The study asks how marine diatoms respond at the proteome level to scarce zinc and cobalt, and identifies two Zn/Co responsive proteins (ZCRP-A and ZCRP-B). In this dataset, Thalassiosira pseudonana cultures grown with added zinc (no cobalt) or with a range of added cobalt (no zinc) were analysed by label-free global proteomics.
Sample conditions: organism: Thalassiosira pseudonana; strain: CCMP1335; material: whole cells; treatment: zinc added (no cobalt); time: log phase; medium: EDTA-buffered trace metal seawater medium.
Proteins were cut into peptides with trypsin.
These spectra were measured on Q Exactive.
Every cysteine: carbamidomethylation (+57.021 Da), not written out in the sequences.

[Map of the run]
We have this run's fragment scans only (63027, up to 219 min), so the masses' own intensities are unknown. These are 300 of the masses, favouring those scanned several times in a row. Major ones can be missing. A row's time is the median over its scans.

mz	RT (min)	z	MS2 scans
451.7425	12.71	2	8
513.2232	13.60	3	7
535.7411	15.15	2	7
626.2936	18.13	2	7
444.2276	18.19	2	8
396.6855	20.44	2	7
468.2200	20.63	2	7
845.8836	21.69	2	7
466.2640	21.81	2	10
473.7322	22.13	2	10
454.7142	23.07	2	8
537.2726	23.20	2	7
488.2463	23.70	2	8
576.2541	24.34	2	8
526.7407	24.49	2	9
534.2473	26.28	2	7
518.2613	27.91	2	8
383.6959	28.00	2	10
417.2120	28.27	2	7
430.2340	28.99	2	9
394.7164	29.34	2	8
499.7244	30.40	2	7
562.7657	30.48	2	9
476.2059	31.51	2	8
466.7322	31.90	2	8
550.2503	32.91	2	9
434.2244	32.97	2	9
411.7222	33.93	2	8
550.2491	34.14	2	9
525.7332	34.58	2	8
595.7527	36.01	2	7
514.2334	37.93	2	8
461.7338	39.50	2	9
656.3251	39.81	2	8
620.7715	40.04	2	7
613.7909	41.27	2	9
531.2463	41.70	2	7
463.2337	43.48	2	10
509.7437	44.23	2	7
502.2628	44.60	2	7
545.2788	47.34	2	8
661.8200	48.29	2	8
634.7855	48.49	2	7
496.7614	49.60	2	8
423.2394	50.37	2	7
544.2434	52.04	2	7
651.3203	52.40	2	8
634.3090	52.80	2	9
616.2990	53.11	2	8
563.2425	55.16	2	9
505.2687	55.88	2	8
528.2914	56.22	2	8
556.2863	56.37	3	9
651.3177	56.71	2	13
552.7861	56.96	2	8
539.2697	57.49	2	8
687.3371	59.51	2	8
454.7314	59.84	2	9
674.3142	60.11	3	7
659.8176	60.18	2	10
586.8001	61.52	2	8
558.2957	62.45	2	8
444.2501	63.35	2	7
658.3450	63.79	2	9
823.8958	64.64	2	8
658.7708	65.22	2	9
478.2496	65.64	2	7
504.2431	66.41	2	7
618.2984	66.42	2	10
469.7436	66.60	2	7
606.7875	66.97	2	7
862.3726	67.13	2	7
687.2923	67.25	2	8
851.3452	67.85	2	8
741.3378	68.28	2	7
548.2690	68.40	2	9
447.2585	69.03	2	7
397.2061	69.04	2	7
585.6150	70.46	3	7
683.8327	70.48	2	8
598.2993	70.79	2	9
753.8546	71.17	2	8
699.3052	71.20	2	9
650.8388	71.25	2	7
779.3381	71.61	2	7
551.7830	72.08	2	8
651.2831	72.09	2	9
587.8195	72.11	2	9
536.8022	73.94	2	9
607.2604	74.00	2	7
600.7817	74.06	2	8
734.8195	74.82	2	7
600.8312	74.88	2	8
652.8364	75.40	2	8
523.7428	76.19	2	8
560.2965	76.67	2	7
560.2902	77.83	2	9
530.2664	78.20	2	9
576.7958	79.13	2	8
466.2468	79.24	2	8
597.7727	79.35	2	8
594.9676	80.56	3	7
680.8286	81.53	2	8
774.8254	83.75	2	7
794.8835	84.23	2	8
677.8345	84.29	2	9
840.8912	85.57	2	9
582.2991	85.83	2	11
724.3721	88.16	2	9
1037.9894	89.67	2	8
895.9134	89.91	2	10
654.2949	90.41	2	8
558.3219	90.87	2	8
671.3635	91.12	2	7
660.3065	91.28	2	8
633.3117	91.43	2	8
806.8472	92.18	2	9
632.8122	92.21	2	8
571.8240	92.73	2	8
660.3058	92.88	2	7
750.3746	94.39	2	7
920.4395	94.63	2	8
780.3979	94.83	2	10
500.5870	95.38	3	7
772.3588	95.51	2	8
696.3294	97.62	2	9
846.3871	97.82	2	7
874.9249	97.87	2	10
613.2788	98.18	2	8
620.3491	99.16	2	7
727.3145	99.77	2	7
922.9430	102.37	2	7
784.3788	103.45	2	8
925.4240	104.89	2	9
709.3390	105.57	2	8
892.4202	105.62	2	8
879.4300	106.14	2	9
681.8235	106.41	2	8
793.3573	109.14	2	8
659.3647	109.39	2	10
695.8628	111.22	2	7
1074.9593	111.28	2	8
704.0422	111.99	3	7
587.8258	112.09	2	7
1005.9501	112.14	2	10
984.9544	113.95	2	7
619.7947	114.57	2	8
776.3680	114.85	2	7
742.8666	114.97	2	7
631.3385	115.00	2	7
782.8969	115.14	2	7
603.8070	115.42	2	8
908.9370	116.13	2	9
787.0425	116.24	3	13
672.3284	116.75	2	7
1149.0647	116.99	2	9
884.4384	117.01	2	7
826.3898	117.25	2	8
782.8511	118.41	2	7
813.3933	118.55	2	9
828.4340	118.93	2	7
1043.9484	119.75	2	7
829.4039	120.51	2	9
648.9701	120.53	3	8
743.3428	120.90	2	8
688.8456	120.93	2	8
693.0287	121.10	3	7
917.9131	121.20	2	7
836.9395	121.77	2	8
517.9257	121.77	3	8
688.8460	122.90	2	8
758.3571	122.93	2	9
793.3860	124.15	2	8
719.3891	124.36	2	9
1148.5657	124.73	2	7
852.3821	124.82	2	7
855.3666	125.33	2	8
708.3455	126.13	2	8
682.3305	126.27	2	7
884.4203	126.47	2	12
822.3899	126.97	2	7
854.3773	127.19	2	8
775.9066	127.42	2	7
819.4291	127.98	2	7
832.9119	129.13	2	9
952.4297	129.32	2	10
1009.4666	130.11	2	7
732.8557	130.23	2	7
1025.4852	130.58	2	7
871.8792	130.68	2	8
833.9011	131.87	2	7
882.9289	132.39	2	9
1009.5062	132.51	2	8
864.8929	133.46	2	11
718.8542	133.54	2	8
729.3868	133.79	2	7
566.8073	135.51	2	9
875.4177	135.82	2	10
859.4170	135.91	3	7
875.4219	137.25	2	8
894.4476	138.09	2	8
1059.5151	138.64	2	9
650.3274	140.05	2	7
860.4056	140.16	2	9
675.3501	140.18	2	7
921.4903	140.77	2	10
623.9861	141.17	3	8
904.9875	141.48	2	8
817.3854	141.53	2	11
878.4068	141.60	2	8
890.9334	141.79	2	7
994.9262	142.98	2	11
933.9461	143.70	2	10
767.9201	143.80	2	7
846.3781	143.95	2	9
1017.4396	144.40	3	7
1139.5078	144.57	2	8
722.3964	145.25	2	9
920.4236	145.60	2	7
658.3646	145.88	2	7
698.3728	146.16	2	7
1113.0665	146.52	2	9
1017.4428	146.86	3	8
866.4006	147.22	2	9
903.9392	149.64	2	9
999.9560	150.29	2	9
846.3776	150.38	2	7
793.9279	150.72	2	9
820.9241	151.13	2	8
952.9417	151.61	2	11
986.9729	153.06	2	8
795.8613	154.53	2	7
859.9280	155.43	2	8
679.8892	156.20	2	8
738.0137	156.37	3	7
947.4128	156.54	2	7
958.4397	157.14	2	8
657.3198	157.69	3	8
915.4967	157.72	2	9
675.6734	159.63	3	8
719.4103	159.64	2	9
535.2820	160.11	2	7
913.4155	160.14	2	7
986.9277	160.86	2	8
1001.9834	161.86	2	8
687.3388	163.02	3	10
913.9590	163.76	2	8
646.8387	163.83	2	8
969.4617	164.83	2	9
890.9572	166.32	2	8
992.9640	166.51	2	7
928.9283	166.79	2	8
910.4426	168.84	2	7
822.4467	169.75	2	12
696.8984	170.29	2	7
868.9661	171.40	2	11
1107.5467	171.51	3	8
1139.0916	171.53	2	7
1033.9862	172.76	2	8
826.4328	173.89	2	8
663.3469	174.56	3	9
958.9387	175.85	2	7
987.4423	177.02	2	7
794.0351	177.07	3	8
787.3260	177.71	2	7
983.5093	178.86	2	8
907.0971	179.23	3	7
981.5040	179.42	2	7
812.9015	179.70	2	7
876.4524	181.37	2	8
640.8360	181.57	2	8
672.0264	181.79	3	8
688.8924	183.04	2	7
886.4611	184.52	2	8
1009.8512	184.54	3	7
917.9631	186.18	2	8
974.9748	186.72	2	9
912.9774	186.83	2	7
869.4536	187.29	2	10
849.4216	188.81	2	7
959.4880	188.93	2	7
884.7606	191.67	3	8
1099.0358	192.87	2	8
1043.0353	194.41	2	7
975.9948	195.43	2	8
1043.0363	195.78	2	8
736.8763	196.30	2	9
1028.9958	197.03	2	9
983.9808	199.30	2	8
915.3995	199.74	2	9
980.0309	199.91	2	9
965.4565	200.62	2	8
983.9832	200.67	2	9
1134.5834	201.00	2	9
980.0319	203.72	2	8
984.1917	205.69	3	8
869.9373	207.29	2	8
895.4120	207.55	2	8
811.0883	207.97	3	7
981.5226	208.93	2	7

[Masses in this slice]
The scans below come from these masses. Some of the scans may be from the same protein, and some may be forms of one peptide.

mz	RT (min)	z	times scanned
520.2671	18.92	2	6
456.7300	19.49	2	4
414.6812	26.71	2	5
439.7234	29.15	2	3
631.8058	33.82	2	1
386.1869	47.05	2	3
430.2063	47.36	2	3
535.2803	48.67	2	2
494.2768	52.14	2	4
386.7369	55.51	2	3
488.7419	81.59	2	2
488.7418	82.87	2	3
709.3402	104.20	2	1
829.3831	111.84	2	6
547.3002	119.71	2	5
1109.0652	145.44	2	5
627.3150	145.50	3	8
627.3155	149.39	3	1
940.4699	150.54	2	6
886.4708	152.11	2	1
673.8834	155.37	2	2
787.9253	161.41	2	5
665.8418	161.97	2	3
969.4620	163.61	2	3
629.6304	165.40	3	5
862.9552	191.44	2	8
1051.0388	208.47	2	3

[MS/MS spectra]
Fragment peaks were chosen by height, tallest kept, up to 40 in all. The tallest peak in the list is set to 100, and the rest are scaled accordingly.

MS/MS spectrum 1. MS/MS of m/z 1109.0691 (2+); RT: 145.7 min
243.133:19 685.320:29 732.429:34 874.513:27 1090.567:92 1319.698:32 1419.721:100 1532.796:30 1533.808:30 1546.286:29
Top candidate: IEDQAQLTEVTDAAGNVTTLK
Posterior probability: 90%
Alternative assignments: -
Source protein: ABC cassette-containing protein (THAPSDRAFT_262083, B8C1A4, Thalassiosira pseudonana)
Marked peaks: 243.13 is b2+; 685.32 is b6+; 732.43 is y7+; 874.51 is y9+; 1090.57 is y11+; 1419.72 is y14+; 1532.80 is y15+; 1533.81 is y15+ 13C

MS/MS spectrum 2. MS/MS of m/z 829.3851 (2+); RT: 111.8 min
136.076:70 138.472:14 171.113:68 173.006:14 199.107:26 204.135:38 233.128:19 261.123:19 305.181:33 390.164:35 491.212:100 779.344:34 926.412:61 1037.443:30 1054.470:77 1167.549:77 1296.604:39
Top candidate: TPYEIQFTDEETGK
Posterior probability: 99%
Alternative assignments: -
Source protein: ABC cassette-containing protein (THAPSDRAFT_262083, B8C1A4, Thalassiosira pseudonana)
Marked peaks: 136.08 is immonium Y; 171.11 is a2+; 199.11 is b2+; 204.14 is y2+; 233.13 is int PY-CO; 261.12 is int PY; 305.18 is y3+; 390.16 is int PYE; 491.21 is b4+; 779.34 is y7+; 926.41 is y8+; 1037.44 is y9-NH3+; 1054.47 is y9+; 1167.55 is y10+; 1296.60 is y11+

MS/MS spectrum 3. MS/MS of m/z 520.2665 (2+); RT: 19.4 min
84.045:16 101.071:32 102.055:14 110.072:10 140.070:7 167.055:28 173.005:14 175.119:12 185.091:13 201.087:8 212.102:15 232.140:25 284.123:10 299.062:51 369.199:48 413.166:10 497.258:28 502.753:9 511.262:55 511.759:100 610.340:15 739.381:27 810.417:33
Top candidate: QTAELQHGR
Posterior probability: 99%
Alternative assignments: -
Source protein: Fucoxanthin-chlorophyll a-c binding protein, plastid (Lhcf11, B8BVI1, Thalassiosira pseudonana)
Marked peaks: 84.05 is immonium E-H2O; 101.07 is a1+; 102.06 is immonium E; 110.07 is immonium H; 175.12 is y1+; 201.09 is int AE; 212.10 is b2-H2O+; 232.14 is y2+; 284.12 is b3-NH3+; 369.20 is y3+; 413.17 is b4-NH3+; 497.26 is y4+; 511.26 is prec-H2O++; 511.76 is prec-NH3++; 610.34 is y5+; 739.38 is y6+; 810.42 is y7+

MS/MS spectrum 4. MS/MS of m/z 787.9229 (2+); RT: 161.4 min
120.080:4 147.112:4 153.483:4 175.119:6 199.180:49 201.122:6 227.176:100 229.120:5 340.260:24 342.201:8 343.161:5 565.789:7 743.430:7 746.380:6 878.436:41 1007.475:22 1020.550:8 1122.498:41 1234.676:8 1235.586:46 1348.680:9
Top candidate: ILILDEPTNYLDR
Posterior probability: 99%
Alternative assignments: -
Source protein: ABC cassette-containing protein (THAPSDRAFT_262083, B8C1A4, Thalassiosira pseudonana)
Marked peaks: 175.12 is y1+; 199.18 is a2+; 201.12 is int LD-CO; 227.18 is b2+; 229.12 is int LD; 340.26 is b3+; 342.20 is int ILD; 878.44 is y7+; 1007.48 is y8+; 1122.50 is y9+; 1235.59 is y10+; 1348.68 is y11+

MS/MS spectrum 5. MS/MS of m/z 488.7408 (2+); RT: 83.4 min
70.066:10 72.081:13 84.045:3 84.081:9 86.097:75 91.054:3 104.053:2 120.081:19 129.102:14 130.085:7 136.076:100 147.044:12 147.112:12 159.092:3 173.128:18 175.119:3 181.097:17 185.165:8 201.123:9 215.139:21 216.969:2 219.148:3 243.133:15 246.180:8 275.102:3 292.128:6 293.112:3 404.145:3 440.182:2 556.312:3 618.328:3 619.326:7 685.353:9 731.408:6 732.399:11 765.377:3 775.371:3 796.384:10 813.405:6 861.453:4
Top candidate: YQEYFVK
Posterior probability: 99%
Alternative assignments: -
Source protein: a variant or close relative of Nitrate/nitrite transporter (NRT2, B5YNF5, Thalassiosira pseudonana)
Marked peaks: 72.08 is immonium V; 84.05 is immonium E-H2O; 84.08 is immonium K-NH3; 120.08 is immonium F; 129.10 is y1-H2O+; 130.09 is y1-NH3+; 136.08 is immonium Y; 147.11 is y1+; 246.18 is y2+; 275.10 is b2-NH3+; 292.13 is b2+; 293.11 is int EY; 404.15 is b3-NH3+; 440.18 is int EYF; 556.31 is y4+; 685.35 is y5+; 796.38 is y6-NH3+; 813.41 is y6+

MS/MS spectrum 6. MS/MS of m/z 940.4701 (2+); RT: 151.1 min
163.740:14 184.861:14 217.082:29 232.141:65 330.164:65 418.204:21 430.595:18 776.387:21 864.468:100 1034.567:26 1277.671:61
Top candidate: SELLCGADGLPHLVADGR
Posterior probability: 90%
Alternative assignments: -
Source protein: Photosystem I reaction center subunit III (psaF, A0T0V0, Thalassiosira pseudonana)
Marked peaks: 217.08 is b2+; 232.14 is y2+; 330.16 is b3+; 418.20 is y4+; 864.47 is y8+; 1034.57 is y10+

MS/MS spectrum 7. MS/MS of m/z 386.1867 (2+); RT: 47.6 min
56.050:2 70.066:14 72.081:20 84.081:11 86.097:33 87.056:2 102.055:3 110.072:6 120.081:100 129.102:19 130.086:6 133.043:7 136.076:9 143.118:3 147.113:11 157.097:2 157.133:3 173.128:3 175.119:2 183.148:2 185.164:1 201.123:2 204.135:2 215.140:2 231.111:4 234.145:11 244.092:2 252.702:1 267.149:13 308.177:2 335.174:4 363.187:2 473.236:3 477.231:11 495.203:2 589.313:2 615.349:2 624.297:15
Top candidate: no confident match

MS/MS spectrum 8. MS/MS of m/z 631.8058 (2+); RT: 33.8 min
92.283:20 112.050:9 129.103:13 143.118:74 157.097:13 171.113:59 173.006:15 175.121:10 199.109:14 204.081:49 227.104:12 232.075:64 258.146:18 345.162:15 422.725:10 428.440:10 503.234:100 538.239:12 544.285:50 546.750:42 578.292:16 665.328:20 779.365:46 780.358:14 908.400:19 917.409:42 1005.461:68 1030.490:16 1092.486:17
Top candidate: GISPENSSTGSAR
Posterior probability: 90%
Alternative assignments: -
Source protein: Methyltransferase type 11 domain-containing protein (THAPSDRAFT_20797, B8BQQ3, Thalassiosira pseudonana)
Marked peaks: 143.12 is a2+; 171.11 is b2+; 175.12 is y1+; 199.11 is int PE-CO; 227.10 is int PE; 258.15 is b3+; 503.23 is y10++; 538.24 is y11-NH3++; 546.75 is y11++; 578.29 is y6+; 665.33 is y7+; 779.37 is y8+; 908.40 is y9+; 1005.46 is y10+; 1092.49 is y11+
Another precursor seems to contribute: CAISGNDPNTGR, charge 2, m/z 631.28; its peaks: 232.08 is b2+; 345.16 is b3+; 544.29 is y5+; 917.41 is y9+; 1030.49 is y10+

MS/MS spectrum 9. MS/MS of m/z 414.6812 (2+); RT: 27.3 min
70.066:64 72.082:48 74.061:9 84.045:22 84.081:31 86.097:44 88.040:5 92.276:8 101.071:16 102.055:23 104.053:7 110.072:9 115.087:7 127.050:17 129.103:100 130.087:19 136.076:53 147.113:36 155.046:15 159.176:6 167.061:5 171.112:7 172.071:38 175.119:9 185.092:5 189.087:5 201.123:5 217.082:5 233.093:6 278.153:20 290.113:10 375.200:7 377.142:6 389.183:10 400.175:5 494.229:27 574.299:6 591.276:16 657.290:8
Top candidate: GNYSEMK
Posterior probability: 70%
Alternative assignments: something else (30%)
Source protein: Nitrate/nitrite transporter (NRT2, B5YNF5, Thalassiosira pseudonana), if the peptide is right
Marked peaks: 84.05 is immonium E-H2O; 84.08 is immonium K-NH3; 102.06 is immonium E; 104.05 is immonium M; 129.10 is y1-H2O+; 130.09 is y1-NH3+; 136.08 is immonium Y; 147.11 is y1+; 155.05 is b2-NH3+; 172.07 is b2+; 278.15 is y2+; 389.18 is y3-H2O+; 494.23 is y4+; 657.29 is y5+

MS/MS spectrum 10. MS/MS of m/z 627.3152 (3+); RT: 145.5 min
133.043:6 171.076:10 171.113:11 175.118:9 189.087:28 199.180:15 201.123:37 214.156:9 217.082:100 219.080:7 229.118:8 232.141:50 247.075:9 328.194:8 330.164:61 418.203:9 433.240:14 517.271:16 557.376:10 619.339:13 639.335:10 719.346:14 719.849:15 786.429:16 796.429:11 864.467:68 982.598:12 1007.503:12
Same neutral mass as scan 6, in a different charge state, but 6 min earlier. Shared peaks include that scan's b2+, b3+, y2+, y4+ and y8+.
Top candidate: SELLCGADGLPHLVADGR
Posterior probability: 99%
Alternative assignments: -
Source protein: Photosystem I reaction center subunit III (psaF, A0T0V0, Thalassiosira pseudonana)
Marked peaks: 133.04 is immonium C(cam); 171.11 is int GL; 175.12 is y1+; 189.09 is a2+; 217.08 is b2+; 232.14 is y2+; 330.16 is b3+; 418.20 is y4+; 517.27 is y5+; 639.34 is y13++; 719.35 is y14++; 719.85 is y14++ 13C; 864.47 is y8+

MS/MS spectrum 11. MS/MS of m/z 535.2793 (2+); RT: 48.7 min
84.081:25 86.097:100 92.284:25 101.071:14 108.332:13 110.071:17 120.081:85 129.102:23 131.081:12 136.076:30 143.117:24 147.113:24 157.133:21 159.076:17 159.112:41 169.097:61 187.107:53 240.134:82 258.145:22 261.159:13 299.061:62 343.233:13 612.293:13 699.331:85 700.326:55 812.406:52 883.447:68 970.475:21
Top candidate: VSAISSQSYK
Posterior probability: 99%
Alternative assignments: -
Source protein: Aminotransferase (THAPSDRAFT_bd1806, B8LE80, Thalassiosira pseudonana)
Marked peaks: 84.08 is immonium K-NH3; 86.10 is immonium L/I; 101.07 is immonium Q; 129.10 is y1-H2O+; 131.08 is int SA-CO; 136.08 is immonium Y; 147.11 is y1+; 159.08 is int SA; 159.11 is a2+; 169.10 is b2-H2O+; 187.11 is b2+; 240.13 is b3-H2O+; 258.15 is b3+; 612.29 is y5+; 699.33 is y6+; 812.41 is y7+; 883.45 is y8+; 970.48 is y9+

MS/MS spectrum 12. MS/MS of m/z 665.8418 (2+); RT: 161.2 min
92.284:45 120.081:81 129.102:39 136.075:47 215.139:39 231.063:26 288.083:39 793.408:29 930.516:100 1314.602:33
Top candidate: DDGIGGLFAGVGPR
Posterior probability: 60%
Alternative assignments: something else (40%)
Source protein: Mitochondrial carrier protein (THAPSDRAFT_37970, B8CE79, Thalassiosira pseudonana), if the peptide is right
Marked peaks: 120.08 is immonium F; 231.06 is b2+; 288.08 is b3+; 930.52 is y10+

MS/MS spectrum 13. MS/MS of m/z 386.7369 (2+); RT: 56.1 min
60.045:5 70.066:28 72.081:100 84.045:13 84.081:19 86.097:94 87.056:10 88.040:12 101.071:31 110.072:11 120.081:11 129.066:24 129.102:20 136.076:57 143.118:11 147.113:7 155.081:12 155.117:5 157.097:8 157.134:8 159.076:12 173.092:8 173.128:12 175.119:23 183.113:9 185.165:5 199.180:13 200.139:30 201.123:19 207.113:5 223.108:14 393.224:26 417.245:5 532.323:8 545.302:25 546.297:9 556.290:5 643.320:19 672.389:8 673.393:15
Top candidate: unknown

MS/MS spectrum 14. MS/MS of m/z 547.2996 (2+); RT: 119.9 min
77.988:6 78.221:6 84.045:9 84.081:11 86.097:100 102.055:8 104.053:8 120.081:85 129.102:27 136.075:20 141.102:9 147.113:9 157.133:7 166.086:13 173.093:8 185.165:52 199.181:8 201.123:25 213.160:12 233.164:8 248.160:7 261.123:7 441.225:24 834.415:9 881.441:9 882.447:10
Top candidate: not identified

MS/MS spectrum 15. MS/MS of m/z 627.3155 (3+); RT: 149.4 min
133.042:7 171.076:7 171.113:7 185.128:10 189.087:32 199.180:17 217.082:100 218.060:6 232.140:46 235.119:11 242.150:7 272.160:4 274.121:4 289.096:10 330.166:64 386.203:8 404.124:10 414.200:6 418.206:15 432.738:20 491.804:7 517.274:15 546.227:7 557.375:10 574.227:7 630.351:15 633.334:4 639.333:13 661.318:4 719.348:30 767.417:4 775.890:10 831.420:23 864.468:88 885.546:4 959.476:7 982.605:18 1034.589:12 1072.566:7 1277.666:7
The same precursor as scan 10, but 4 min later. Recurring here: that scan's b2+, b3+, y2+, y4+, y5+, y8+, y13++ and y14++.
Top candidate: SELLCGADGLPHLVADGR
Posterior probability: 99%
Alternative assignments: -
Source protein: Photosystem I reaction center subunit III (psaF, A0T0V0, Thalassiosira pseudonana)
Marked peaks: 133.04 is immonium C(cam); 171.11 is int GL; 189.09 is a2+; 217.08 is b2+; 218.06 is int CG; 232.14 is y2+; 235.12 is int PH; 274.12 is int LC; 289.10 is int CGA; 330.17 is b3+; 404.12 is int CGAD; 418.21 is y4+; 432.74 is y8++; 517.27 is y5+; 630.35 is y6+; 633.33 is int PHLVAD; 639.33 is y13++; 719.35 is y14++; 767.42 is y7+; 775.89 is y15++; 864.47 is y8+; 1277.67 is y13+

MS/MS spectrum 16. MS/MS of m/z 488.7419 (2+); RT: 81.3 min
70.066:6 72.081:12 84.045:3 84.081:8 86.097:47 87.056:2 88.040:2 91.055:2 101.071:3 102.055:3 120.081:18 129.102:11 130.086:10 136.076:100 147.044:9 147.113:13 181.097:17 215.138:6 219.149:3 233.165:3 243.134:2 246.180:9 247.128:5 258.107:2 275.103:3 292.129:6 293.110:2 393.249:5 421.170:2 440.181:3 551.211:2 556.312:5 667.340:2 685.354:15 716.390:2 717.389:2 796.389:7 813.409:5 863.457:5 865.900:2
Same precursor as scan 5, but 2 min earlier. The peaks in common include scan 5's b2+, y1+, y2+, y4+, y5+ and y6+.
Top candidate: YQEYFVK
Posterior probability: 99%
Alternative assignments: -
Source protein: a variant or close relative of Nitrate/nitrite transporter (NRT2, B5YNF5, Thalassiosira pseudonana)
Marked peaks: 72.08 is immonium V; 84.05 is immonium E-H2O; 84.08 is immonium K-NH3; 101.07 is immonium Q; 102.06 is immonium E; 120.08 is immonium F; 129.10 is y1-H2O+; 130.09 is y1-NH3+; 136.08 is immonium Y; 147.11 is y1+; 246.18 is y2+; 258.11 is int QE; 275.10 is b2-NH3+; 292.13 is b2+; 293.11 is int EY; 393.25 is y3+; 421.17 is b3+; 440.18 is int EYF; 556.31 is y4+; 667.34 is y5-H2O+; 685.35 is y5+; 796.39 is y6-NH3+; 813.41 is y6+

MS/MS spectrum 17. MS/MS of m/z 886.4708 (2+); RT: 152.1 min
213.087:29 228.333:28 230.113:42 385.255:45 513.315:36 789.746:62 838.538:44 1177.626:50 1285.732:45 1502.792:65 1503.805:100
Top candidate: TQQEGFNEVLIQPLR
Posterior probability: 90%
Alternative assignments: -
Source protein: Uncharacterized protein (THAPS_38207, B5YLP6, Thalassiosira pseudonana)
Marked peaks: 213.09 is b2-NH3+; 230.11 is b2+; 385.26 is y3+; 513.32 is y4+; 838.54 is y7+; 1285.73 is y11+

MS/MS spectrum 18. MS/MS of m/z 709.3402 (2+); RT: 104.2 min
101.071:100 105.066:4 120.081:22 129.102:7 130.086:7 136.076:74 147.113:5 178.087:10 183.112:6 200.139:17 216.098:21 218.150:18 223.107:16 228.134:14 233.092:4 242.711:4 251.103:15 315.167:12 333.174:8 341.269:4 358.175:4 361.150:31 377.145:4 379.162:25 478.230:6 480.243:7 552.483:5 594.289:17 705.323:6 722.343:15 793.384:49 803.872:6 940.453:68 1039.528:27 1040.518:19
Top candidate: YSQVFAQNFDAK
Posterior probability: 99%
Alternative assignments: -
Source protein: RS18, ribosomal protein 18 40S small ribosomal subunit (RS18, B8BTA9, Thalassiosira pseudonana)
Marked peaks: 101.07 is immonium Q; 120.08 is immonium F; 129.10 is y1-H2O+; 130.09 is y1-NH3+; 136.08 is immonium Y; 147.11 is y1+; 200.14 is y2-H2O+; 216.10 is int SQ; 218.15 is y2+; 223.11 is a2+; 228.13 is int QV; 233.09 is b2-H2O+; 251.10 is b2+; 315.17 is y3-H2O+; 333.17 is y3+; 361.15 is b3-H2O+; 377.15 is int NFD; 379.16 is b3+; 478.23 is b4+; 480.24 is y4+; 594.29 is y5+; 705.32 is y6-NH3+; 722.34 is y6+; 793.38 is y7+; 940.45 is y8+; 1039.53 is y9+

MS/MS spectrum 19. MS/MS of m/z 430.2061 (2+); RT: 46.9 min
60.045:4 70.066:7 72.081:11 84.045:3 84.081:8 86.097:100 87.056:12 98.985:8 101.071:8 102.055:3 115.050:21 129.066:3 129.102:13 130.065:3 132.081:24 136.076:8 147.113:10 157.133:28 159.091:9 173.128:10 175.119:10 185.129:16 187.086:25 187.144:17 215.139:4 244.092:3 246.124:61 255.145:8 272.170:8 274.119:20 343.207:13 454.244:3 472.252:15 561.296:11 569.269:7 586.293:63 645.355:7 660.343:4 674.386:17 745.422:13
Top candidate: SWNEAPR
Posterior probability: 99%
Alternative assignments: -
Source protein: Fucoxanthin chl a/c protein, lhca clade (Lhca2, B8BUU4, Thalassiosira pseudonana)
Marked peaks: 60.05 is a1+; 70.07 is immonium P; 84.05 is immonium E-H2O; 87.06 is immonium N; 102.06 is immonium E; 159.09 is immonium W; 175.12 is y1+; 246.12 is a2+; 255.15 is y2-NH3+; 272.17 is y2+; 274.12 is b2+; 343.21 is y3+; 454.24 is y4-H2O+; 472.25 is y4+; 569.27 is y5-NH3+; 586.29 is y5+

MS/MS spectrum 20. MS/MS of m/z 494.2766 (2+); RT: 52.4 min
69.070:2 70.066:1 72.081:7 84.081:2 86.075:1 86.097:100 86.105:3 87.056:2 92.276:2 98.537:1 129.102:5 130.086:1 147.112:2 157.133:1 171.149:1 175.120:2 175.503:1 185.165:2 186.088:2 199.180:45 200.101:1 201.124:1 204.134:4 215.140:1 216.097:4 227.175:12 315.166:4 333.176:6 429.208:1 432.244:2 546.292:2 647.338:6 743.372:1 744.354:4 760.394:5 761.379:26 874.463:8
Top candidate: ILNTNVEGK
Posterior probability: 99%
Alternative assignments: -
Source protein: RS18, ribosomal protein 18 40S small ribosomal subunit (RS18, B8BTA9, Thalassiosira pseudonana)
Marked peaks: 72.08 is immonium V; 84.08 is immonium K-NH3; 86.10 is immonium L/I; 87.06 is immonium N; 129.10 is y1-H2O+; 130.09 is y1-NH3+; 147.11 is y1+; 199.18 is a2+; 204.13 is y2+; 216.10 is int NT; 227.18 is b2+; 315.17 is y3-H2O+; 333.18 is y3+; 429.21 is int NTNV; 432.24 is y4+; 546.29 is y5+; 647.34 is y6+; 743.37 is y7-H2O+; 744.35 is y7-NH3+; 761.38 is y7+; 874.46 is y8+

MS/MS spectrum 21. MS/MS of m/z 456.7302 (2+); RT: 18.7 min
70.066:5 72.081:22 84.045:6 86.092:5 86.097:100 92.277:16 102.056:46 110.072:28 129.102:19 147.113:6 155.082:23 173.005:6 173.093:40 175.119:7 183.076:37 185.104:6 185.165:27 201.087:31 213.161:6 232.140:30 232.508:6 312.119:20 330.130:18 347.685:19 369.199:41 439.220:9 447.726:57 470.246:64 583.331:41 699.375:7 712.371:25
Top candidate: EAELTHGR
Posterior probability: 99%
Alternative assignments: -
Source protein: Fucoxanthin chl a/c protein, lhca clade (Lhca2, B8BUU4, Thalassiosira pseudonana)
Marked peaks: 84.05 is immonium E-H2O; 86.10 is immonium L/I; 102.06 is a1+; 110.07 is immonium H; 173.09 is a2+; 175.12 is y1+; 183.08 is b2-H2O+; 201.09 is b2+; 232.14 is y2+; 312.12 is b3-H2O+; 330.13 is b3+; 347.69 is y6-H2O++; 369.20 is y3+; 447.73 is prec-H2O++; 470.25 is y4+; 583.33 is y5+; 712.37 is y6+

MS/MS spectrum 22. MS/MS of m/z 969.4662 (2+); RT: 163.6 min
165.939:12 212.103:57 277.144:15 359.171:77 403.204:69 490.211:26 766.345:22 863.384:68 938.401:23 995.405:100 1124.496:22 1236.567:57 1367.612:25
Top candidate: VIPNFMLQGGDFTDGNGR
Posterior probability: 90%
Alternative assignments: -
Source protein: Peptidyl-prolyl cis-trans isomerase (THAPSDRAFT_29244, B8C7H9, Thalassiosira pseudonana)
Marked peaks: 212.10 is int PN; 359.17 is int PNF; 403.20 is y4+; 490.21 is int PNFM; 766.35 is y7+; 863.38 is y16++; 938.40 is y9+; 995.41 is y10+; 1236.57 is y12+; 1367.61 is y13+

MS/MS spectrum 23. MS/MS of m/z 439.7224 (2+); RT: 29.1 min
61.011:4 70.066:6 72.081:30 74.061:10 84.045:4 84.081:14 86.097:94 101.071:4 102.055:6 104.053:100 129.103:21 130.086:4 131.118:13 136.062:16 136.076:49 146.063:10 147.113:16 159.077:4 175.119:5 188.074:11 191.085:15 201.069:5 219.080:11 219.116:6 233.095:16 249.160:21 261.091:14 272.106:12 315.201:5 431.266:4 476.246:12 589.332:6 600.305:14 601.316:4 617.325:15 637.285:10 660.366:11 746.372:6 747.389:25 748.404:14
Top candidate: MSALSGGQK
Posterior probability: 99%
Alternative assignments: -
Source protein: ABC cassette-containing protein (THAPSDRAFT_262083, B8C1A4, Thalassiosira pseudonana)
Marked peaks: 84.05 is immonium Q-NH3; 84.08 is immonium K-NH3; 86.10 is immonium L/I; 101.07 is immonium Q; 104.05 is immonium M; 129.10 is y1-H2O+; 130.09 is y1-NH3+; 147.11 is y1+; 159.08 is int SA; 191.09 is a2+; 201.07 is b2-H2O+; 219.08 is b2+; 272.11 is b3-H2O+; 476.25 is y5+; 589.33 is y6+; 660.37 is y7+

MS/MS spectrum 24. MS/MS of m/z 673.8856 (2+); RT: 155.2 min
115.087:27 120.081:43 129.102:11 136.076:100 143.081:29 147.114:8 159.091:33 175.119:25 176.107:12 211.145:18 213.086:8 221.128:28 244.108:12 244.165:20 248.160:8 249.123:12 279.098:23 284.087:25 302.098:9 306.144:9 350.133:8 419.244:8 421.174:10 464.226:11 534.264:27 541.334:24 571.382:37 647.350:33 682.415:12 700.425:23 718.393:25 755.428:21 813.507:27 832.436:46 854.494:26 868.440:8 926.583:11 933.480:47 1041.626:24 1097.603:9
Top candidate: AAYDLIEPIITK
Posterior probability: 90%
Alternative assignments: -
Source protein: 6-phosphogluconate dehydrogenase, decarboxylating (PGD1, B8BZH6, Thalassiosira pseudonana)
Marked peaks: 115.09 is a2+; 129.10 is y1-H2O+; 136.08 is immonium Y; 143.08 is b2+; 147.11 is y1+; 211.15 is int PI; 248.16 is y2+; 279.10 is int YD; 306.14 is b3+; 350.13 is int AYD; 421.17 is b4+; 534.26 is b5+; 571.38 is y5+; 647.35 is b6+; 682.42 is y6-H2O+; 700.43 is y6+; 813.51 is y7+; 926.58 is y8+; 1041.63 is y9+
Another precursor seems to contribute: FTGWVDVPLSPK, charge 2, m/z 673.36; its peaks: 244.17 is y2+; 249.12 is b2+; 541.33 is y5+; 755.43 is y7+; 854.49 is y8+; 1097.60 is y10+

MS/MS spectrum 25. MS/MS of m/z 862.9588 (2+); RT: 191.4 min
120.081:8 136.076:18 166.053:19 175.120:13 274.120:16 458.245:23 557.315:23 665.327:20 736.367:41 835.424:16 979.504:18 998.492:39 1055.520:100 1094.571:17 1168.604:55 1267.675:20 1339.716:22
Top candidate: AAMLAVLGYVAPETYR
Posterior probability: 99%
Alternative assignments: -
Source protein: Fucoxanthin-chlorophyll a-c binding protein, plastid (Lhcf11, B8BVI1, Thalassiosira pseudonana)
Marked peaks: 136.08 is immonium Y; 175.12 is y1+; 274.12 is b3+; 458.25 is b5+; 557.32 is b6+; 665.33 is y5+; 736.37 is y6+; 998.49 is y8+; 1055.52 is y9+; 1168.60 is y10+; 1267.68 is y11+

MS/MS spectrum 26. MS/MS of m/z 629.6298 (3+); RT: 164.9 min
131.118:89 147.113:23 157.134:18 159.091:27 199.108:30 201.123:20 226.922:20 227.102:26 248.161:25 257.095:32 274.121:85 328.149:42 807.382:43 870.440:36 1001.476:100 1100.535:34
Top candidate: LCPETWVMDAGHLETK
Posterior probability: 90%
Alternative assignments: -
Source protein: ABC cassette-containing protein (THAPSDRAFT_262083, B8C1A4, Thalassiosira pseudonana)
Marked peaks: 147.11 is y1+; 159.09 is immonium W; 199.11 is int PE-CO; 227.10 is int PE; 248.16 is y2+; 274.12 is b2+; 328.15 is int PET; 807.38 is y14++; 870.44 is y8+; 1001.48 is y9+; 1100.54 is y10+

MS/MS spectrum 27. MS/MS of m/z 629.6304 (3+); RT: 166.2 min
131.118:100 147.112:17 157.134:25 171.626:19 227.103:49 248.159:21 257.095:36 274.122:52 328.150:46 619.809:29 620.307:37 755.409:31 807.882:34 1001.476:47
The same precursor as scan 26. Shared peaks include that scan's b2+, y1+, y2+ and y9+.
Top candidate: LCPETWVMDAGHLETK
Posterior probability: 90%
Alternative assignments: -
Source protein: ABC cassette-containing protein (THAPSDRAFT_262083, B8C1A4, Thalassiosira pseudonana)
Marked peaks: 147.11 is y1+; 248.16 is y2+; 274.12 is b2+; 328.15 is int PET; 755.41 is y7+; 1001.48 is y9+

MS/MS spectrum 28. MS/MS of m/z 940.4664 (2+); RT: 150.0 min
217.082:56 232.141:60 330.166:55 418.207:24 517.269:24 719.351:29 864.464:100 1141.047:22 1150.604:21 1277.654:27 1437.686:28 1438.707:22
Same neutral mass as scan 10, in a different charge state, but 4 min later. Recurring here: scan 10's b2+, b3+, y2+, y4+, y5+, y8+ and y14++.
Top candidate: SELLCGADGLPHLVADGR
Posterior probability: 90%
Alternative assignments: -
Source protein: Photosystem I reaction center subunit III (psaF, A0T0V0, Thalassiosira pseudonana)
Marked peaks: 217.08 is b2+; 232.14 is y2+; 330.17 is b3+; 418.21 is y4+; 517.27 is y5+; 719.35 is y14++; 864.46 is y8+; 1277.65 is y13+; 1437.69 is y14+

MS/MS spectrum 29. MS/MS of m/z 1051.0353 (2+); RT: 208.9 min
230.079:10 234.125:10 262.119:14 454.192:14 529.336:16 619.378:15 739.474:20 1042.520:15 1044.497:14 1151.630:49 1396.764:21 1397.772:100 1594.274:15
Top candidate: NFINWGFAPAEDPLPLTAK
Posterior probability: 60%
Alternative assignments: something else (40%)
Source protein: Aminotransferase (THAPSDRAFT_bd1806, B8LE80, Thalassiosira pseudonana), if the peptide is right
Marked peaks: 234.13 is a2+; 262.12 is b2+; 529.34 is y5+; 739.47 is y7+; 1042.52 is prec-NH3++; 1151.63 is y11+

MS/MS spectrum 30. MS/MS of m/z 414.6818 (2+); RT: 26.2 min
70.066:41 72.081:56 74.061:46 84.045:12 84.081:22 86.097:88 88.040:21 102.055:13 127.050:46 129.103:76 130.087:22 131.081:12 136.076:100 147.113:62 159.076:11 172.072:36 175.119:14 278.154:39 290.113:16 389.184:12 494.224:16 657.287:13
Top candidate: GNYSEMK
Posterior probability: 85%
Alternative assignments: something else (15%)
Source protein: Nitrate/nitrite transporter (NRT2, B5YNF5, Thalassiosira pseudonana)
Marked peaks: 84.05 is immonium E-H2O; 84.08 is immonium K-NH3; 102.06 is immonium E; 129.10 is y1-H2O+; 130.09 is y1-NH3+; 136.08 is immonium Y; 147.11 is y1+; 172.07 is b2+; 278.15 is y2+; 389.18 is y3-H2O+; 494.22 is y4+; 657.29 is y5+

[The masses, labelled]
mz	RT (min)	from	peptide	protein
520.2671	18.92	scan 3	QTAELQHGR	Lhcf11
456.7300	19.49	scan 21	EAELTHGR	Lhca2
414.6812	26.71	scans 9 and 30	GNYSEMK	NRT2
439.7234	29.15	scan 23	MSALSGGQK	ABC cassette-containing protein (B8C1A4)
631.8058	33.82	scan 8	GISPENSSTGSAR	Methyltransferase type 11 domain-containing protein (B8BQQ3)
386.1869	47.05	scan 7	unassigned	-
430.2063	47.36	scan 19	SWNEAPR	Lhca2
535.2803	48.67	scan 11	VSAISSQSYK	Aminotransferase (B8LE80)
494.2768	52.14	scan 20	ILNTNVEGK	RS18
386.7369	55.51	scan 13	unassigned	-
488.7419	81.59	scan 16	YQEYFVK	a variant or close relative of NRT2
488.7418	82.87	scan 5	YQEYFVK	a variant or close relative of NRT2
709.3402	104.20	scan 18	YSQVFAQNFDAK	RS18
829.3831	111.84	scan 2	TPYEIQFTDEETGK	ABC cassette-containing protein (B8C1A4)
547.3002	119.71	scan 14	unassigned	-
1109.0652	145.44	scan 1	IEDQAQLTEVTDAAGNVTTLK	ABC cassette-containing protein (B8C1A4)
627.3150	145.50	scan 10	SELLCGADGLPHLVADGR	psaF
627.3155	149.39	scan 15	SELLCGADGLPHLVADGR	psaF
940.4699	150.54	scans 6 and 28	SELLCGADGLPHLVADGR	psaF
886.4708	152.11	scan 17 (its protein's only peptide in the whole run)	TQQEGFNEVLIQPLR	Uncharacterized protein (B5YLP6) (rests on one peptide)
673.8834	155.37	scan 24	AAYDLIEPIITK	PGD1
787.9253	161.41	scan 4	ILILDEPTNYLDR	ABC cassette-containing protein (B8C1A4)
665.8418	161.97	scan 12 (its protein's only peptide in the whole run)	DDGIGGLFAGVGPR (uncertain)	Mitochondrial carrier protein (B8CE79), if the peptide is right (rests on one peptide)
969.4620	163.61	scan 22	VIPNFMLQGGDFTDGNGR	Peptidyl-prolyl cis-trans isomerase (B8C7H9)
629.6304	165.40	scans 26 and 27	LCPETWVMDAGHLETK	ABC cassette-containing protein (B8C1A4)
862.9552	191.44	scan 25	AAMLAVLGYVAPETYR	Lhcf11
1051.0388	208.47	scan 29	NFINWGFAPAEDPLPLTAK (uncertain)	Aminotransferase (B8LE80), if the peptide is right

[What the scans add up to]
- Scans 1, 2, 4, 23, 26 and 27: 5 peptides of ABC cassette-containing protein (THAPSDRAFT_262083, B8C1A4, Thalassiosira pseudonana). These scans cover residues 690-703, 787-795, 810-822, 852-867 and 880-900 of its 935 residues.
- Scans 3 and 25: 2 peptides of Fucoxanthin-chlorophyll a-c binding protein, plastid (Lhcf11, B8BVI1, Thalassiosira pseudonana). These scans cover residues 72-87 and 151-159 of its 196 residues.
- Scans 5, 16 and 30: 2 peptides of Nitrate/nitrite transporter (NRT2, B5YNF5, Thalassiosira pseudonana) or of its close relatives. Scan 9 may belong here too.
- Scans 18 and 20: 2 peptides of RS18, ribosomal protein 18 40S small ribosomal subunit (RS18, B8BTA9, Thalassiosira pseudonana). These scans cover residues 17-25 and 97-108 of its 146 residues.
- Scans 19 and 21: 2 peptides of Fucoxanthin chl a/c protein, lhca clade (Lhca2, B8BUU4, Thalassiosira pseudonana). These scans cover residues 30-36 and 89-96 of its 250 residues.